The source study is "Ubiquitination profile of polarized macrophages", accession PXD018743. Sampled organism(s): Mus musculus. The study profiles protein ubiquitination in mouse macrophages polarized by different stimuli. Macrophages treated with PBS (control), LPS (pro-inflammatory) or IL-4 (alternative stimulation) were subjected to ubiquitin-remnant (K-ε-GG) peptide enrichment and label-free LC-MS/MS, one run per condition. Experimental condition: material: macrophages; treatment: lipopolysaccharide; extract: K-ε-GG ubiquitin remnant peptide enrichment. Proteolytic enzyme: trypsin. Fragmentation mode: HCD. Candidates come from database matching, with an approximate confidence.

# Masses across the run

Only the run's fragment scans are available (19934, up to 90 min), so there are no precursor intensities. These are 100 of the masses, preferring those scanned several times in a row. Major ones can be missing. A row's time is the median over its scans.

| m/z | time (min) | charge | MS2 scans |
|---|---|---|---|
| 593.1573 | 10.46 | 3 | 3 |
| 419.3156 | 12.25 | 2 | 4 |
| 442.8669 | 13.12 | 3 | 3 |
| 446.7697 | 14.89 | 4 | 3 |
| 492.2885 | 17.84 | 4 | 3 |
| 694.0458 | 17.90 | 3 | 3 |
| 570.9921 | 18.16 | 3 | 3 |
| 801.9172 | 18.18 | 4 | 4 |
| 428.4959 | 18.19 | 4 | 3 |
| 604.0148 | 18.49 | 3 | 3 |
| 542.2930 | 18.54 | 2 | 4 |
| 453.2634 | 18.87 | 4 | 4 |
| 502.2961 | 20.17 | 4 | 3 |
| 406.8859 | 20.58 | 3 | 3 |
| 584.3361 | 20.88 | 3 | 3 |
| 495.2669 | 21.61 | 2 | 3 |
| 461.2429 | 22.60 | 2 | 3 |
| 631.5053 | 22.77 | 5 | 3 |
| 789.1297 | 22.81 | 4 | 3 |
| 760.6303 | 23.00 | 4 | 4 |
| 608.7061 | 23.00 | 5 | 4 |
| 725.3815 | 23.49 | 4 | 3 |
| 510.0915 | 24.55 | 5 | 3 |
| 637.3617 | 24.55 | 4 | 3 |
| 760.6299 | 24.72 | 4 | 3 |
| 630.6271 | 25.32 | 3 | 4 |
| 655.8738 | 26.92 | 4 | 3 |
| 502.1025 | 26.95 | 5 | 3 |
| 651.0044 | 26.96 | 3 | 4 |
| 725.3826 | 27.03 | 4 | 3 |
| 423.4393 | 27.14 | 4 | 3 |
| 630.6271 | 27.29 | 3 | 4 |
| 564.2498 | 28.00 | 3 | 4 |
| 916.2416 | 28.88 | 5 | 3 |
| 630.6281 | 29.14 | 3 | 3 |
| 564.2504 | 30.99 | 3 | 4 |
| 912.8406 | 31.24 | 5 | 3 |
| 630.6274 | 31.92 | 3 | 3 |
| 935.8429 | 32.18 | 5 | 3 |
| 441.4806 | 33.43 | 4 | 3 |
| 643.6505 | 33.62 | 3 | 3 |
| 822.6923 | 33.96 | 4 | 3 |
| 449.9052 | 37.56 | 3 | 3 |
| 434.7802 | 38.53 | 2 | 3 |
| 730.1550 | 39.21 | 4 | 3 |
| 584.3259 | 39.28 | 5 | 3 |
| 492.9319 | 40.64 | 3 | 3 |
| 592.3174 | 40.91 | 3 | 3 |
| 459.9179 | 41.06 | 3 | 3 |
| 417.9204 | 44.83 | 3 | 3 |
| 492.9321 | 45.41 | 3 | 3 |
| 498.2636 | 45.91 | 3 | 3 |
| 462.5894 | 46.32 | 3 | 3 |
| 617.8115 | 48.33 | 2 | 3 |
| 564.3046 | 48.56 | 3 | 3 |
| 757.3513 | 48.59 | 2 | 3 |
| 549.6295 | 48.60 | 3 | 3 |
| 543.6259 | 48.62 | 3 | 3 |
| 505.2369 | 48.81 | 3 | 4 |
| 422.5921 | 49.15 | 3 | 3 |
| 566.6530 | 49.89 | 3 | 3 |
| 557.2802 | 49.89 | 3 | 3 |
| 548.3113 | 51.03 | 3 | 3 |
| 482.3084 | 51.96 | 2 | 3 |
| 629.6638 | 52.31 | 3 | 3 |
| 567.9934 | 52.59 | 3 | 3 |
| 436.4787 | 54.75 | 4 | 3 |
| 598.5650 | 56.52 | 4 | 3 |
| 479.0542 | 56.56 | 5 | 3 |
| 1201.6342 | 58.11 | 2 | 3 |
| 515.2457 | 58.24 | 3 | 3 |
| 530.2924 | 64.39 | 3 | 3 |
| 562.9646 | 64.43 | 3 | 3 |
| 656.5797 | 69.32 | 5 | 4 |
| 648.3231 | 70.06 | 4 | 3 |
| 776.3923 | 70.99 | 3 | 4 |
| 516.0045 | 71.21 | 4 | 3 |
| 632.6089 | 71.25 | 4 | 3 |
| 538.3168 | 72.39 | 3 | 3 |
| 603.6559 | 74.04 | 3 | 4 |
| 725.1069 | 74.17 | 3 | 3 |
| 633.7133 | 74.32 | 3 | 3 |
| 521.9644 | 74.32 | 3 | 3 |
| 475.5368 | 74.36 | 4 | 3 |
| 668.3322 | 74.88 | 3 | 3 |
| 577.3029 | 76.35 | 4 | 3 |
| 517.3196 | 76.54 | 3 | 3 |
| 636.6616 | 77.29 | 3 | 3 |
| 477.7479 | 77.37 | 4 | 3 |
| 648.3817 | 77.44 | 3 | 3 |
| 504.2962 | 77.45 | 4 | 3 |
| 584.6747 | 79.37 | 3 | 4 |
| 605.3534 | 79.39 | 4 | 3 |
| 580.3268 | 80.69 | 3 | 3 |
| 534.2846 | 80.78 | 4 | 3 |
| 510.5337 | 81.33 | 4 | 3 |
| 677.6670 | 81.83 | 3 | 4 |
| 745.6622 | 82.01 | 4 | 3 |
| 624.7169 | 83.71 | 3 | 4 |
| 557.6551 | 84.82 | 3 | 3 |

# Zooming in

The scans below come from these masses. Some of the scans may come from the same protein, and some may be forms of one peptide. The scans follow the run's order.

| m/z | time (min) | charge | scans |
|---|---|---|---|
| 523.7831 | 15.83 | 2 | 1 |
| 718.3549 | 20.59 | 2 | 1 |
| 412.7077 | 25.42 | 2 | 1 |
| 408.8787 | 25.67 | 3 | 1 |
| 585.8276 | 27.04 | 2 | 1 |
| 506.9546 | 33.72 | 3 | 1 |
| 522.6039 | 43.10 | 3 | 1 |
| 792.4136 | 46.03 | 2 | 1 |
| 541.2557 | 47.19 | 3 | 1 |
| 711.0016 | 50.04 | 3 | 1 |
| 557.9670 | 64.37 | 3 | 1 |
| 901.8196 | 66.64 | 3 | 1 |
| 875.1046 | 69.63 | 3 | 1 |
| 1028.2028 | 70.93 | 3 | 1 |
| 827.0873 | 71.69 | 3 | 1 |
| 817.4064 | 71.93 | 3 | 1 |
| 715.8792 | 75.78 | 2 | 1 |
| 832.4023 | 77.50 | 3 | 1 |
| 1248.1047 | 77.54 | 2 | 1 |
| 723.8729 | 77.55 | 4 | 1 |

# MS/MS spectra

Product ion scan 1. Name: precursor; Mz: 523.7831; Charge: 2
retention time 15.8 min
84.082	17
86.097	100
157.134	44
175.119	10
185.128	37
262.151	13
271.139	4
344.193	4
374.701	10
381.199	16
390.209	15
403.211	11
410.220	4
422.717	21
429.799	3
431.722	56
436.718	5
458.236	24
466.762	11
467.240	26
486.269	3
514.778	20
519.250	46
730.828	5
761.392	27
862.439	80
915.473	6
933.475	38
Candidates, best first:
  IATK[+114.0429]EQSR, secure
Fragment annotation:
86.097 Imm-L/I
157.134 a2
175.119 y1
185.128 b2
262.151 y2
344.193 int TK[+114.0429]
381.199 y5^2+
390.209 y3
422.717 y6-H2O^2+
431.722 y6^2+
458.236 y7-H2O^2+
467.240 y7^2+
514.778 precursor-H2O^2+
519.250 y4
761.392 y5
862.439 y6
933.475 y7

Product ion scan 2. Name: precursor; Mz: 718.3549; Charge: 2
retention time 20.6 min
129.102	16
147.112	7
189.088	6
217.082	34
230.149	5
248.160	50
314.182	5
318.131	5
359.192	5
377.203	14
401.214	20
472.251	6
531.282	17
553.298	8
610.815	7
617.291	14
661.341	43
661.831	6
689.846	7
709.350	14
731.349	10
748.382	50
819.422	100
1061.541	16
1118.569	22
Candidates, best first:
  TDTGK[+114.0429]ASGNLETK, secure
Fragment annotation:
129.102 y1-H2O
147.112 y1
189.088 a2
217.082 b2
230.149 y2-H2O
248.160 y2
314.182 int K[+114.0429]A
318.131 b3
359.192 y3-H2O
377.203 y3
401.214 y8-H2O^2+
472.251 int TGK[+114.0429]A
531.282 y9^2+
617.291 b5
661.341 y6
709.350 precursor-H2O^2+
731.349 y7-NH3
748.382 y7
819.422 y8
1061.541 y9
1118.569 y10

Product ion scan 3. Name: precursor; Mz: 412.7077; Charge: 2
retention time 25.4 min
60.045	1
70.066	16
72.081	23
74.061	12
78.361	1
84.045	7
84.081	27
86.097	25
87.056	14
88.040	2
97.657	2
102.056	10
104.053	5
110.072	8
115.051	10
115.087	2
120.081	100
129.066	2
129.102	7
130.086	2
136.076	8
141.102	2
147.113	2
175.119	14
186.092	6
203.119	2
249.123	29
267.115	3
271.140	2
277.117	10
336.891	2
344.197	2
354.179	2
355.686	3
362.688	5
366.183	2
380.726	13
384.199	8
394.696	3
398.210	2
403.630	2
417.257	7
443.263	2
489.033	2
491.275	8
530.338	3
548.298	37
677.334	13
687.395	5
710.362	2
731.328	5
Candidates, best first: unknown

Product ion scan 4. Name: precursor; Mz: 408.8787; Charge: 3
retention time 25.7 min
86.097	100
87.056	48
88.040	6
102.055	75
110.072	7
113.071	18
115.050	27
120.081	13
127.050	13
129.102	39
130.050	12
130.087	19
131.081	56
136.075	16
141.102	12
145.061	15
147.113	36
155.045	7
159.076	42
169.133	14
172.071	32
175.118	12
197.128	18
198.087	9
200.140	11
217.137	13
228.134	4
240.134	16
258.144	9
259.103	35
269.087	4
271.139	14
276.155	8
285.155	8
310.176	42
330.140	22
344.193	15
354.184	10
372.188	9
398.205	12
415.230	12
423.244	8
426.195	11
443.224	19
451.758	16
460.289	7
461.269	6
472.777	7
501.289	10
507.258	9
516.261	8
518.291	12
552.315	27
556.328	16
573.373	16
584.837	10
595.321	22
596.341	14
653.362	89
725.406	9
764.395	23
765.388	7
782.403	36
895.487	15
Candidates, best first:
  ASGNLETK[+114.0429]YK, secure
Fragment annotation:
86.097 Imm-L/I
87.056 Imm-N
102.055 Imm-E
127.050 int SG-H2O
129.102 y1-H2O
130.087 y1-NH3
131.081 a2
136.075 Imm-Y
145.061 int SG
147.113 y1
159.076 b2
172.071 int GN
198.087 b3-H2O
200.140 int NL-CO
228.134 int NL
259.103 int SGN
285.155 int GNL
310.176 y2
330.140 b4
344.193 int TK[+114.0429]
372.188 int SGNL
415.230 a5
426.195 b5-NH3
443.224 b5
507.258 int TK[+114.0429]Y
552.315 y3
653.362 y4
764.395 y5-H2O
782.403 y5
895.487 y6

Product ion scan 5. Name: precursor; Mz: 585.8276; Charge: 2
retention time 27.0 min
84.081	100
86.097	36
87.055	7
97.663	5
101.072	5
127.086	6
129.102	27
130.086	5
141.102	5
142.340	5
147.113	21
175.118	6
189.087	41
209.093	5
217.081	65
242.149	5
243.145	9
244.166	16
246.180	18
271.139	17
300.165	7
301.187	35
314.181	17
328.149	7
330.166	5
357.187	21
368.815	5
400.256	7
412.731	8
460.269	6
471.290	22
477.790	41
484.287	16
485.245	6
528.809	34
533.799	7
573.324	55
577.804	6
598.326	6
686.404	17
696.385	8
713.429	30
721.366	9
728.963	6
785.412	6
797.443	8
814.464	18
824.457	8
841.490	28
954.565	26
Candidates, best first:
  NK[+114.0429]QIPTEVK, secure
Fragment annotation:
84.081 Imm-K-NH3
86.097 Imm-L/I
87.055 a1
101.072 Imm-Q
129.102 y1-H2O
130.086 y1-NH3
147.113 y1
246.180 y2
328.149 int PTE
330.166 int TEV
357.187 b2
484.287 int K[+114.0429]QI
485.245 b3
528.809 y8^2+
573.324 y5
598.326 b4
686.404 y6
797.443 y7-NH3
814.464 y7

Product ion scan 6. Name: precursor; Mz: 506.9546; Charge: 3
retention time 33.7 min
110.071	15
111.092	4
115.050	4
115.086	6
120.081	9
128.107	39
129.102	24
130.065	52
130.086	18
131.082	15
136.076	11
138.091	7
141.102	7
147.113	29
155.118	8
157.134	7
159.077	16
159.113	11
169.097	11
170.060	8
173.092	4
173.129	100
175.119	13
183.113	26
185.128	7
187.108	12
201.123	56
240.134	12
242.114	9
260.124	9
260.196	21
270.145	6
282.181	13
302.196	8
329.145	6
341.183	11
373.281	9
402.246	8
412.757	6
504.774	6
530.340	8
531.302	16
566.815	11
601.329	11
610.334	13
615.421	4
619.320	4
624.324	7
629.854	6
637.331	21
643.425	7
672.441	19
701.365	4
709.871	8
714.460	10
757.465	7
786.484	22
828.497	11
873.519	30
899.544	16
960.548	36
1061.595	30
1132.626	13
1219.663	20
Candidates, best first:
  VTVSATSSNGK[+114.0429]ILK, secure
Fragment annotation:
129.102 y1-H2O
130.086 y1-NH3
131.082 int SA-CO
147.113 y1
159.077 int SA
159.113 int VS-CO
169.097 int VS-H2O
173.092 int AT
173.129 a2
183.113 b2-H2O
187.108 int VS
201.123 b2
242.114 int SAT-H2O
260.124 int SAT
260.196 y2
282.181 b3-H2O
373.281 y3
531.302 y9^2+
566.815 y10^2+
601.329 y11-H2O^2+
610.334 y11^2+
615.421 y4
672.441 y5
786.484 y6
873.519 y7
960.548 y8
1061.595 y9
1132.626 y10
1219.663 y11

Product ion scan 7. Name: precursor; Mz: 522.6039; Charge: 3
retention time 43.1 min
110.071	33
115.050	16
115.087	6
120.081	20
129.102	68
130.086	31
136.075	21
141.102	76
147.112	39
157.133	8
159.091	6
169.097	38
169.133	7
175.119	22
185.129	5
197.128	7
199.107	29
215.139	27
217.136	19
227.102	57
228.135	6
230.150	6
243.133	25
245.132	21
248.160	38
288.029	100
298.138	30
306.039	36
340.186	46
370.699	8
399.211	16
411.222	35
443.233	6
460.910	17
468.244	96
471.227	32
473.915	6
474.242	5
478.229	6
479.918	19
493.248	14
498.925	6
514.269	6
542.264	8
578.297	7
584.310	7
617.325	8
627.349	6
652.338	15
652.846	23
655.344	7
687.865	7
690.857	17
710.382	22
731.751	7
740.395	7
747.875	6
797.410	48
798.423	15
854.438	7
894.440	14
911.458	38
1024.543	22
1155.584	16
Candidates, best first:
  APEIMLNSK[+114.0429]GYTK, secure
Fragment annotation:
129.102 y1-H2O
130.086 y1-NH3
136.075 Imm-Y
141.102 a2
147.112 y1
169.097 b2
199.107 int PE-CO
215.139 int EI-CO
217.136 int IM-CO
227.102 int PE
228.135 int LN
230.150 y2-H2O
243.133 int EI
245.132 int IM
248.160 y2
298.138 b3
340.186 int PEI
399.211 y6^2+
411.222 b4
468.244 y4
471.227 int PEIM
498.925 y12^3+
514.269 a5
542.264 b5
578.297 b10^2+
584.310 int PEIML
627.349 a6
655.344 b6
710.382 y5
747.875 y12^2+
797.410 y6
894.440 y7-NH3
911.458 y7
1024.543 y8
1155.584 b10

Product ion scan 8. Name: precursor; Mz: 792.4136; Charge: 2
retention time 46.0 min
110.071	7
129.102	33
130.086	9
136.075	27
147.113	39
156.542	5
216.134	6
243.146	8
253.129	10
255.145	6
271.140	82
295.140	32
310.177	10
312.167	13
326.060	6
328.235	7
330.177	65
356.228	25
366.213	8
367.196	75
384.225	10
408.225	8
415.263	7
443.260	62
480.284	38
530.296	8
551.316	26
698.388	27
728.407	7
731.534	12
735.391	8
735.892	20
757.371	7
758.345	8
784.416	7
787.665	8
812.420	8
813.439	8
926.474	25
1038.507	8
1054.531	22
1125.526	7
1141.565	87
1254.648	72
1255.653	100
Candidates, best first:
  SK[+114.0429]LSQNNFALGYK, secure
Fragment annotation:
129.102 y1-H2O
130.086 y1-NH3
136.075 Imm-Y
147.113 y1
310.177 y2
312.167 b2-H2O
328.235 int K[+114.0429]L-CO
330.177 b2
356.228 int K[+114.0429]L
367.196 y3
415.263 a3
443.260 b3
480.284 y4
530.296 b4
551.316 y5
698.388 y6
812.420 y7
926.474 y8
1054.531 y9
1141.565 y10
1254.648 y11
1255.653 y11 isotope

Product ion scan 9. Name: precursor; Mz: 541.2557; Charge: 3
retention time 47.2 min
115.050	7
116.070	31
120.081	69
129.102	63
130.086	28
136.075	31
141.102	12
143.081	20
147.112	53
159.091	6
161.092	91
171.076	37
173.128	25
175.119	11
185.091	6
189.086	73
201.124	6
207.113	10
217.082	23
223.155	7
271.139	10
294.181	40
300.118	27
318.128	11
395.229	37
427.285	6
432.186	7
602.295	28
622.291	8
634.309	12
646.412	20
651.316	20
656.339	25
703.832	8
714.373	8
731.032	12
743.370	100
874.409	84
Candidates, best first:
  TSETSK[+114.0429]MSNFTFK, secure
Fragment annotation:
120.081 Imm-F
129.102 y1-H2O
130.086 y1-NH3
147.112 y1
161.092 a2
171.076 b2-H2O
189.086 b2
217.082 int SE
294.181 y2
300.118 b3-H2O
318.128 b3
395.229 y3
602.295 y9^2+
656.339 y5
743.370 y6
874.409 y7

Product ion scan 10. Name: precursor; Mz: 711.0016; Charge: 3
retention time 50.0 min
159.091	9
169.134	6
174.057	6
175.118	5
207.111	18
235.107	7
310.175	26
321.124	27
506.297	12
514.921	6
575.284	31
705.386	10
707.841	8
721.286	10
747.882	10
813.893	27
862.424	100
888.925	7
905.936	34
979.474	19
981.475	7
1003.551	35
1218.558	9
Candidates, best first: no reliable match

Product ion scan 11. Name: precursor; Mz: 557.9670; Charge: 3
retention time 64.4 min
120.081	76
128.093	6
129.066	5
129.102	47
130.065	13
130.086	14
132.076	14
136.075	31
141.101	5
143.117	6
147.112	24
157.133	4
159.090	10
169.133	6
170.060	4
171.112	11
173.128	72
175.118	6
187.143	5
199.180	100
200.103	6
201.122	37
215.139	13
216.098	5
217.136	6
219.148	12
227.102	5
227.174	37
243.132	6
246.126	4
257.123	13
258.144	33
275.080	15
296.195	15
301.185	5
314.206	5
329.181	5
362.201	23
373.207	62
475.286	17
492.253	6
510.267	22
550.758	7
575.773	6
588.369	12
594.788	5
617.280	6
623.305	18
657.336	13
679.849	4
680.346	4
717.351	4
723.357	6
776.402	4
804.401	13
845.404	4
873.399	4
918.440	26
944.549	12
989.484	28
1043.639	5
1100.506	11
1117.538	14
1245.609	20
Candidates, best first:
  LLSLGAQANFFHPEK, secure
Fragment annotation:
120.081 Imm-F
129.066 int GA
129.102 y1-H2O
130.086 y1-NH3
143.117 int LG-CO
147.112 y1
171.112 int LG
173.128 int LS-CO
199.180 a2
200.103 int AQ
201.122 int LS
227.102 int PE
227.174 b2
257.123 int GAQ
258.144 y2-H2O
296.195 b3-H2O
314.206 b3
329.181 int SLGA
373.207 y3
492.253 y4-H2O
510.267 y4
550.758 y9-NH3^2+
594.788 y10^2+
623.305 y11^2+
657.336 y5
679.849 y12^2+
680.346 y12^2+ isotope
723.357 y13^2+
804.401 y6
918.440 y7
989.484 y8
1100.506 y9-NH3
1117.538 y9
1245.609 y11

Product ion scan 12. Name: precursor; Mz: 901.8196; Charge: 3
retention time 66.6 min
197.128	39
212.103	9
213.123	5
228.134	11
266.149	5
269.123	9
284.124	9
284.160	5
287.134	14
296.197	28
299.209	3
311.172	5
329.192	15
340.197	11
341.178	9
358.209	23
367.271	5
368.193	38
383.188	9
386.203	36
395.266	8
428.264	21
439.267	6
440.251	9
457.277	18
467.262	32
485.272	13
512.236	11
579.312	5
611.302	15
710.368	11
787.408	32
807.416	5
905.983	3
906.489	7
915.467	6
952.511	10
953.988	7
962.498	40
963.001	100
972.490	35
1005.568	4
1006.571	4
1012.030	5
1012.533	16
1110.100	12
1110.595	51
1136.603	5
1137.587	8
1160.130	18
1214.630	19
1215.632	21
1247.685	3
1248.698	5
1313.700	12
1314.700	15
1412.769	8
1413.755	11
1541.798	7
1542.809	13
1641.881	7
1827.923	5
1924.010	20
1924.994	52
Candidates, best first:
  GTAGVVPVVPGEVEVVK[+114.0429]GQPFDVGPR, secure
Fragment annotation:
197.128 int VP
212.103 b3-H2O
228.134 int AGV
269.123 b4-H2O
284.124 int PGE
287.134 b4
296.197 int VVP
329.192 y3
358.209 a5
368.193 b5-H2O
386.203 b5
395.266 int VVPV
428.264 y4
457.277 a6
467.262 b6-H2O
485.272 b6
512.236 int PGEVE
579.312 int PVVPGE
611.302 int PGEVEV
787.408 y7
915.467 y8
953.988 y17-NH3^2+
962.498 y17^2+
972.490 y9
1012.030 y18^2+
1110.100 y20^2+
1214.630 y10
1215.632 y10 isotope
1313.700 y11
1314.700 y25-H2O^2+
1412.769 y12
1541.798 y13
1924.010 y17

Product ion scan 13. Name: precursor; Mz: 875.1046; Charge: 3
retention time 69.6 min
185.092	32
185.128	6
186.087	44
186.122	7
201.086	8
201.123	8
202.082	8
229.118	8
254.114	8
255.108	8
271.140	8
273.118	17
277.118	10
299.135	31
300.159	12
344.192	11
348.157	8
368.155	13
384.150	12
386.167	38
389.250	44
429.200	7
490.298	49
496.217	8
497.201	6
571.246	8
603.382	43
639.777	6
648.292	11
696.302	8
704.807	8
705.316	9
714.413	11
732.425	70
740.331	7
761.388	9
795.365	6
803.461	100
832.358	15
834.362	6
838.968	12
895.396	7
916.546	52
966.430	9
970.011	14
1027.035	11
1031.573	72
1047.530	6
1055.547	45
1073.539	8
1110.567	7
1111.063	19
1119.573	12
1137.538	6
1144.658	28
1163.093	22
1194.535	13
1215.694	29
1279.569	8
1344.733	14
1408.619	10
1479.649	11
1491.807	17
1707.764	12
Candidates, best first:
  [+42.0106]-AANSQGNFDGKFEALDLAELTK[+114.0429]K, secure
Fragment annotation:
185.092 b2
185.128 int AL
186.087 int AN
186.122 int GK
201.086 int EA
201.123 int LD-CO
202.082 int NS
229.118 int LD
255.108 int ANS-H2O
271.140 a3
273.118 int ANS
277.118 int FE
299.135 b3
344.192 int TK[+114.0429]
348.157 int FEA
368.155 b4-H2O
386.167 b4
389.250 y2
429.200 int EALD
490.298 y3
496.217 b5-H2O
497.201 b5-NH3
571.246 b6
603.382 y4
696.302 b13-NH3^2+
704.807 b13^2+
714.413 y5-H2O
732.425 y5
740.331 b14^2+
803.461 y6
832.358 b8
838.968 y14^2+
916.546 y7
970.011 y16^2+
1027.035 y17^2+
1031.573 y8
1055.547 y18^2+
1110.567 y19-H2O^2+
1111.063 y19-NH3^2+
1119.573 y19^2+
1144.658 y9
1163.093 y20^2+
1215.694 y10
1279.569 b12
1344.733 y11
1408.619 b13
1479.649 b14
1491.807 y12
1707.764 b16

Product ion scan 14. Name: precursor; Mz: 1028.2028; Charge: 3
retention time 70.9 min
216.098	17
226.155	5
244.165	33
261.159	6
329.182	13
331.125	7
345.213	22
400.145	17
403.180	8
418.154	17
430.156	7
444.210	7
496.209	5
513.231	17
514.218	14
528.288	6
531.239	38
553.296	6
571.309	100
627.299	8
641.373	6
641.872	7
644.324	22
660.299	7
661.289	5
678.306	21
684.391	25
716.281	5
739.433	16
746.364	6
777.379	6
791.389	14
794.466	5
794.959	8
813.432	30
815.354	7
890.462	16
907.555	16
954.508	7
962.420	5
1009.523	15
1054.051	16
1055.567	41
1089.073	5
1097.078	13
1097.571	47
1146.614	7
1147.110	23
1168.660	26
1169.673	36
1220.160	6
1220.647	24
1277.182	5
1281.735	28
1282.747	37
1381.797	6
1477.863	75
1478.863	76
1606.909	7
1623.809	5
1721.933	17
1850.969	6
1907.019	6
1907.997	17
Candidates, best first:
  ISDSQLFVSAQGEDQPVLLK[+114.0429]ELPETPK, secure
Fragment annotation:
216.098 int SQ
226.155 y2-H2O
244.165 y2
261.159 int LF
329.182 int SQL
331.125 int DSQ
345.213 y3
403.180 b4
418.154 int SDSQ
430.156 int QGED
444.210 int DSQL
513.231 b5-H2O
514.218 b5-NH3
528.288 y8^2+
531.239 b5
553.296 y5-H2O
571.309 y5
627.299 b6-NH3
641.373 y10^2+
641.872 y10^2+ isotope
644.324 b6
684.391 y6
739.433 y12^2+
791.389 b7
794.466 y13-H2O^2+
794.959 y13-NH3^2+
813.432 y7
890.462 b8
1009.523 y17-NH3^2+
1055.567 y8
1097.078 y19^2+
1146.614 y20^2+
1168.660 y9
1169.673 y9 isotope
1220.160 y21^2+
1281.735 y10
1282.747 y10 isotope
1477.863 y12
1478.863 y12 isotope
1907.019 y16

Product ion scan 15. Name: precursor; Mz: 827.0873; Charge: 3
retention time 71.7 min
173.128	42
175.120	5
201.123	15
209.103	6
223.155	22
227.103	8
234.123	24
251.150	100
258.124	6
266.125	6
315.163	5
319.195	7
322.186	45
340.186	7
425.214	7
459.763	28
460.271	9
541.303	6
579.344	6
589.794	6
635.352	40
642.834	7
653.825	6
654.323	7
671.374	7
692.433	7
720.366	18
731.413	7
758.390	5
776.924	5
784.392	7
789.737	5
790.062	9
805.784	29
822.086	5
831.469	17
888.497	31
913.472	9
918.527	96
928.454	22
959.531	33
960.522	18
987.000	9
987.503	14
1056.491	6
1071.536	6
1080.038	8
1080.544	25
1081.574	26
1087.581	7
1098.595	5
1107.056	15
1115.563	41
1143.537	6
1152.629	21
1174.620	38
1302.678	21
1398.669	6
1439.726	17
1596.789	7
Candidates, best first:
  SINSK[+114.0429]NYFTSAAYPELFIATK, probable
Fragment annotation:
173.128 a2
201.123 b2
315.163 b3
319.195 y3
340.186 int PEL
459.763 y8^2+
541.303 y9^2+
579.344 y5
671.374 int PELFIA
692.433 y6
758.390 b6
918.527 y8
1081.574 y9
1152.629 y10
1398.669 b12

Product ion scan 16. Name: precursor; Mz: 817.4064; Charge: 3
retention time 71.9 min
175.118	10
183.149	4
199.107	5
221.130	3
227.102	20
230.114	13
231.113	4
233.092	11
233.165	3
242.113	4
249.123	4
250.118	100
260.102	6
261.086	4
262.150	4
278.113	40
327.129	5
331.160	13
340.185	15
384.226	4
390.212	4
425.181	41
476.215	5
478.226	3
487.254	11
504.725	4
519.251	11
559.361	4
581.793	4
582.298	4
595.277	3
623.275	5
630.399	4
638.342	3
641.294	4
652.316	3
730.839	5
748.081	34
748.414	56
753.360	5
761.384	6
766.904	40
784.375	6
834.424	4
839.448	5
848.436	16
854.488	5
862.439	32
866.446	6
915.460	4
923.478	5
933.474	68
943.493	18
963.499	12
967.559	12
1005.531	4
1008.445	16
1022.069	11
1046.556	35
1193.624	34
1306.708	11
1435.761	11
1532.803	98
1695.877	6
Against scan 1, this peptide measures about 1403.65 Da heavier. Shared peaks include scan 1's y1, y2, y3, y4, y5, y6 and y7.
Candidates, best first:
  NYFTSAAYPELFIATK[+114.0429]EQSR, secure
Fragment annotation:
175.118 y1
199.107 int PE-CO
227.102 int PE
230.114 int SAA
231.113 int FT-H2O
249.123 int FT
250.118 a2
260.102 b2-H2O
261.086 b2-NH3
262.150 y2
278.113 b2
331.160 int TSAA
340.185 int PEL
390.212 y3
425.181 b3
487.254 int PELF
519.251 y4
761.384 y5
766.904 y12^2+
848.436 y13^2+
862.439 y6
915.460 y7-H2O
933.474 y7
1046.556 y8
1193.624 y9
1306.708 y10
1435.761 y11
1532.803 y12
1695.877 y13

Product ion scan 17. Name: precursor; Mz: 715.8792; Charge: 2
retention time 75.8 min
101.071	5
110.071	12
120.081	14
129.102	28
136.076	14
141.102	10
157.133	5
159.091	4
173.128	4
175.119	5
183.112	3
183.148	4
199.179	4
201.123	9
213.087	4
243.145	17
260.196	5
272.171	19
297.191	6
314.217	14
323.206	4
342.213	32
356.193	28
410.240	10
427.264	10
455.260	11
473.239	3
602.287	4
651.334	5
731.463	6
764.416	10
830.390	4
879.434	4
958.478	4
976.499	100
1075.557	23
Candidates, best first:
  [+42.0106]-AK[+114.0429]VPDLFEDLK, secure
Fragment annotation:
120.081 Imm-F
129.102 y1-H2O
213.087 int PD
260.196 y2
314.217 int K[+114.0429]V-CO
342.213 int K[+114.0429]V
356.193 b2
427.264 a3
455.260 b3
473.239 int PDLF
651.334 y5
764.416 y6
879.434 y7
958.478 y8-H2O
976.499 y8
1075.557 y9

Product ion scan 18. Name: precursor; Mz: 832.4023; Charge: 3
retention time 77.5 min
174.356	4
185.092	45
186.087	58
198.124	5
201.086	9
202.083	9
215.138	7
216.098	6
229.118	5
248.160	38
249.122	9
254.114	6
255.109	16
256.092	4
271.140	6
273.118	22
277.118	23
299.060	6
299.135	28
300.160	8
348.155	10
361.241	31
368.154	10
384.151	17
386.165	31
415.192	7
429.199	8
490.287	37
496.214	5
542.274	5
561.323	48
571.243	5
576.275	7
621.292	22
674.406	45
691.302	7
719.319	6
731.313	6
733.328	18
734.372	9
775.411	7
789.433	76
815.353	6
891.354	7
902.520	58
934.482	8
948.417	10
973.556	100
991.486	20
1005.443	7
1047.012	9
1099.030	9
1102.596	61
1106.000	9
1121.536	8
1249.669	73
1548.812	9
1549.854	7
Relative to scan 13, the neutral mass is about 128.11 Da lighter. Recurring here: that scan's b2, b3, b4 and b6. Shifted by that mass, divided by the ion's charge: scan 13's y18^2+ to 991.486 (y17^2+ here), y20^2+ to 1099.030 (y19^2+ here).
Candidates, best first:
  [+42.0106]-AANSQGNFDGK[+114.0429]FEALDLAELTK, secure
Fragment annotation:
185.092 b2
186.087 int AN
201.086 int EA
202.083 int NS
215.138 int LT
216.098 int SQ
229.118 int LD
248.160 y2
249.122 int FE-CO
255.109 int ANS-H2O
271.140 a3
273.118 int ANS
277.118 int FE
299.135 b3
348.155 int FEA
361.241 y3
368.154 b4-H2O
386.165 b4
415.192 int DGK[+114.0429]
429.199 int EALD
490.287 y4
496.214 b5-H2O
561.323 y5
571.243 b6
576.275 int GK[+114.0429]FE
674.406 y6
789.433 y7
902.520 y8
973.556 y9
991.486 y17^2+
1047.012 y18-NH3^2+
1099.030 y19^2+
1102.596 y10
1249.669 y11
1548.812 y13

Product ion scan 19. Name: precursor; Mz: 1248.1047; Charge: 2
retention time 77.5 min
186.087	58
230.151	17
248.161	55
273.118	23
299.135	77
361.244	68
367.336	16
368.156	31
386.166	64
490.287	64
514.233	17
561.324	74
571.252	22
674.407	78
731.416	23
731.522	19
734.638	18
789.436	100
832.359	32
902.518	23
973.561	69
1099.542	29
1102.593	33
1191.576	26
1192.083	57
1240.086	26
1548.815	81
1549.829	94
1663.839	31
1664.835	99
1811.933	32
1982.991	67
The same neutral mass as scan 18, at another charge and at about the same time. Recurring here: scan 18's y4, y5, y6, y7, y8, y9, y10 and y13.
Candidates, best first:
  [+42.0106]-AANSQGNFDGK[+114.0429]FEALDLAELTK, secure
Fragment annotation:
186.087 int AN
230.151 y2-H2O
248.161 y2
273.118 int ANS
299.135 b3
361.244 y3
368.156 b4-H2O
386.166 b4
490.287 y4
514.233 b5
561.324 y5
571.252 b6
674.407 y6
789.436 y7
832.359 b8
902.518 y8
973.561 y9
1102.593 y10
1191.576 y21^2+
1192.083 y21^2+ isotope
1548.815 y13
1549.829 y13 isotope
1663.839 y14

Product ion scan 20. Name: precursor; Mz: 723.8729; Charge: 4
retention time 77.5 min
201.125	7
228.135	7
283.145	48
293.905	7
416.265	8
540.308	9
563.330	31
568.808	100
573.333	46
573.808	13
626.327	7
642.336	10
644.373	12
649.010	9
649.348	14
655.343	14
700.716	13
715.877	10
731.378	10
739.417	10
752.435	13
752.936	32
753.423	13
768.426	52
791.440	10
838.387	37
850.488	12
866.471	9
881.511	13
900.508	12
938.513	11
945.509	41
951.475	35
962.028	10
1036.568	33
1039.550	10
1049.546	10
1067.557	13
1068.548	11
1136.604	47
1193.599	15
Candidates, best first:
  DLKPSNLLLNTTC[+57.0215]DLK[+114.0429]IC[+57.0215]DFGLAR selected as M+1, favoured
  DLKPSNLLLN[+0.9840]TTC[+57.0215]DLK[+114.0429]IC[+57.0215]DFGLAR, outside chance
  DLKPSNLLINTTC[+57.0215]DLK[+114.0429]IC[+57.0215]DFGLAR selected as M+1, outside chance
Fragment annotation for the leading candidate:
201.125 a2
416.265 y4
563.330 y5
655.343 b6
768.426 b7
838.387 y7
881.511 b8
951.475 y8
1193.599 y9

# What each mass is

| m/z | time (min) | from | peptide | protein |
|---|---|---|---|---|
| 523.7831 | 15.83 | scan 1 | IATK[+114.0429]EQSR | Il1a |
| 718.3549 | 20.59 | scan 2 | TDTGK[+114.0429]ASGNLETK | Vdac3 |
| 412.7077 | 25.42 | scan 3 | no label | - |
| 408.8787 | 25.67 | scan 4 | ASGNLETK[+114.0429]YK | Vdac3 |
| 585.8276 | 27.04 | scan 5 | NK[+114.0429]QIPTEVK | Fundc2 |
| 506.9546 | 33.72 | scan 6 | VTVSATSSNGK[+114.0429]ILK | Il1a |
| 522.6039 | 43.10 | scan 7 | APEIMLNSK[+114.0429]GYTK | Mapk3 (or a close relative) |
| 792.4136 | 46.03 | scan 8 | SK[+114.0429]LSQNNFALGYK | Vdac3 |
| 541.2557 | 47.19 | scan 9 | TSETSK[+114.0429]MSNFTFK | Il1a |
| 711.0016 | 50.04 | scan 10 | no label | - |
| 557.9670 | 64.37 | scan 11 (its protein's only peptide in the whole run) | LLSLGAQANFFHPEK | Git1 (or a close relative) (rests on one peptide) |
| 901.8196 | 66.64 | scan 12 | GTAGVVPVVPGEVEVVK[+114.0429]GQPFDVGPR | Mapk3 |
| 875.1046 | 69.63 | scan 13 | [+42.0106]-AANSQGNFDGKFEALDLAELTK[+114.0429]K | Fundc2 |
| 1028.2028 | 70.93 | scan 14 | ISDSQLFVSAQGEDQPVLLK[+114.0429]ELPETPK | Il1a |
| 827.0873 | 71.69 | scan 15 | SINSK[+114.0429]NYFTSAAYPELFIATK | Il1a |
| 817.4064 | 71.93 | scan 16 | NYFTSAAYPELFIATK[+114.0429]EQSR | Il1a |
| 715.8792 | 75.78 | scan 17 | [+42.0106]-AK[+114.0429]VPDLFEDLK | Il1a |
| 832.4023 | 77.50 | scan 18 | [+42.0106]-AANSQGNFDGK[+114.0429]FEALDLAELTK | Fundc2 |
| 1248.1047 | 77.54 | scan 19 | [+42.0106]-AANSQGNFDGK[+114.0429]FEALDLAELTK | Fundc2 |
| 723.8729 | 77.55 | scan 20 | DLKPSNLLLNTTC[+57.0215]DLK[+114.0429]IC[+57.0215]DFGLAR selected as M+1 (I or L uncertain) | Mapk3 (or a close relative) |

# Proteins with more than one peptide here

- Scans 1, 6, 9, 14, 15, 16 and 17: 7 peptides of Interleukin-1 alpha (Il1a, P01582). These scans cover residues 2-12, 56-68, 72-85, 189-215 and 230-254 of its 270 residues.
- Scans 2, 4 and 8: 3 peptides of Non-selective voltage-gated ion channel VDAC3 (Vdac3, Q60931). These scans cover residues 49-63 and 162-174 of its 283 residues.
- Scans 5, 13, 18 and 19: 3 peptides of FUN14 domain-containing protein 2 (Fundc2, Q9D6K8). These scans cover residues 2-24 and 113-121 of its 151 residues.
- Scans 7, 12 and 20: 3 peptides of Mitogen-activated protein kinase 3 (Mapk3, Q63844). These scans cover residues 17-42, 167-190 and 213-225 of its 380 residues. 2 of the peptides could also come from a close relative.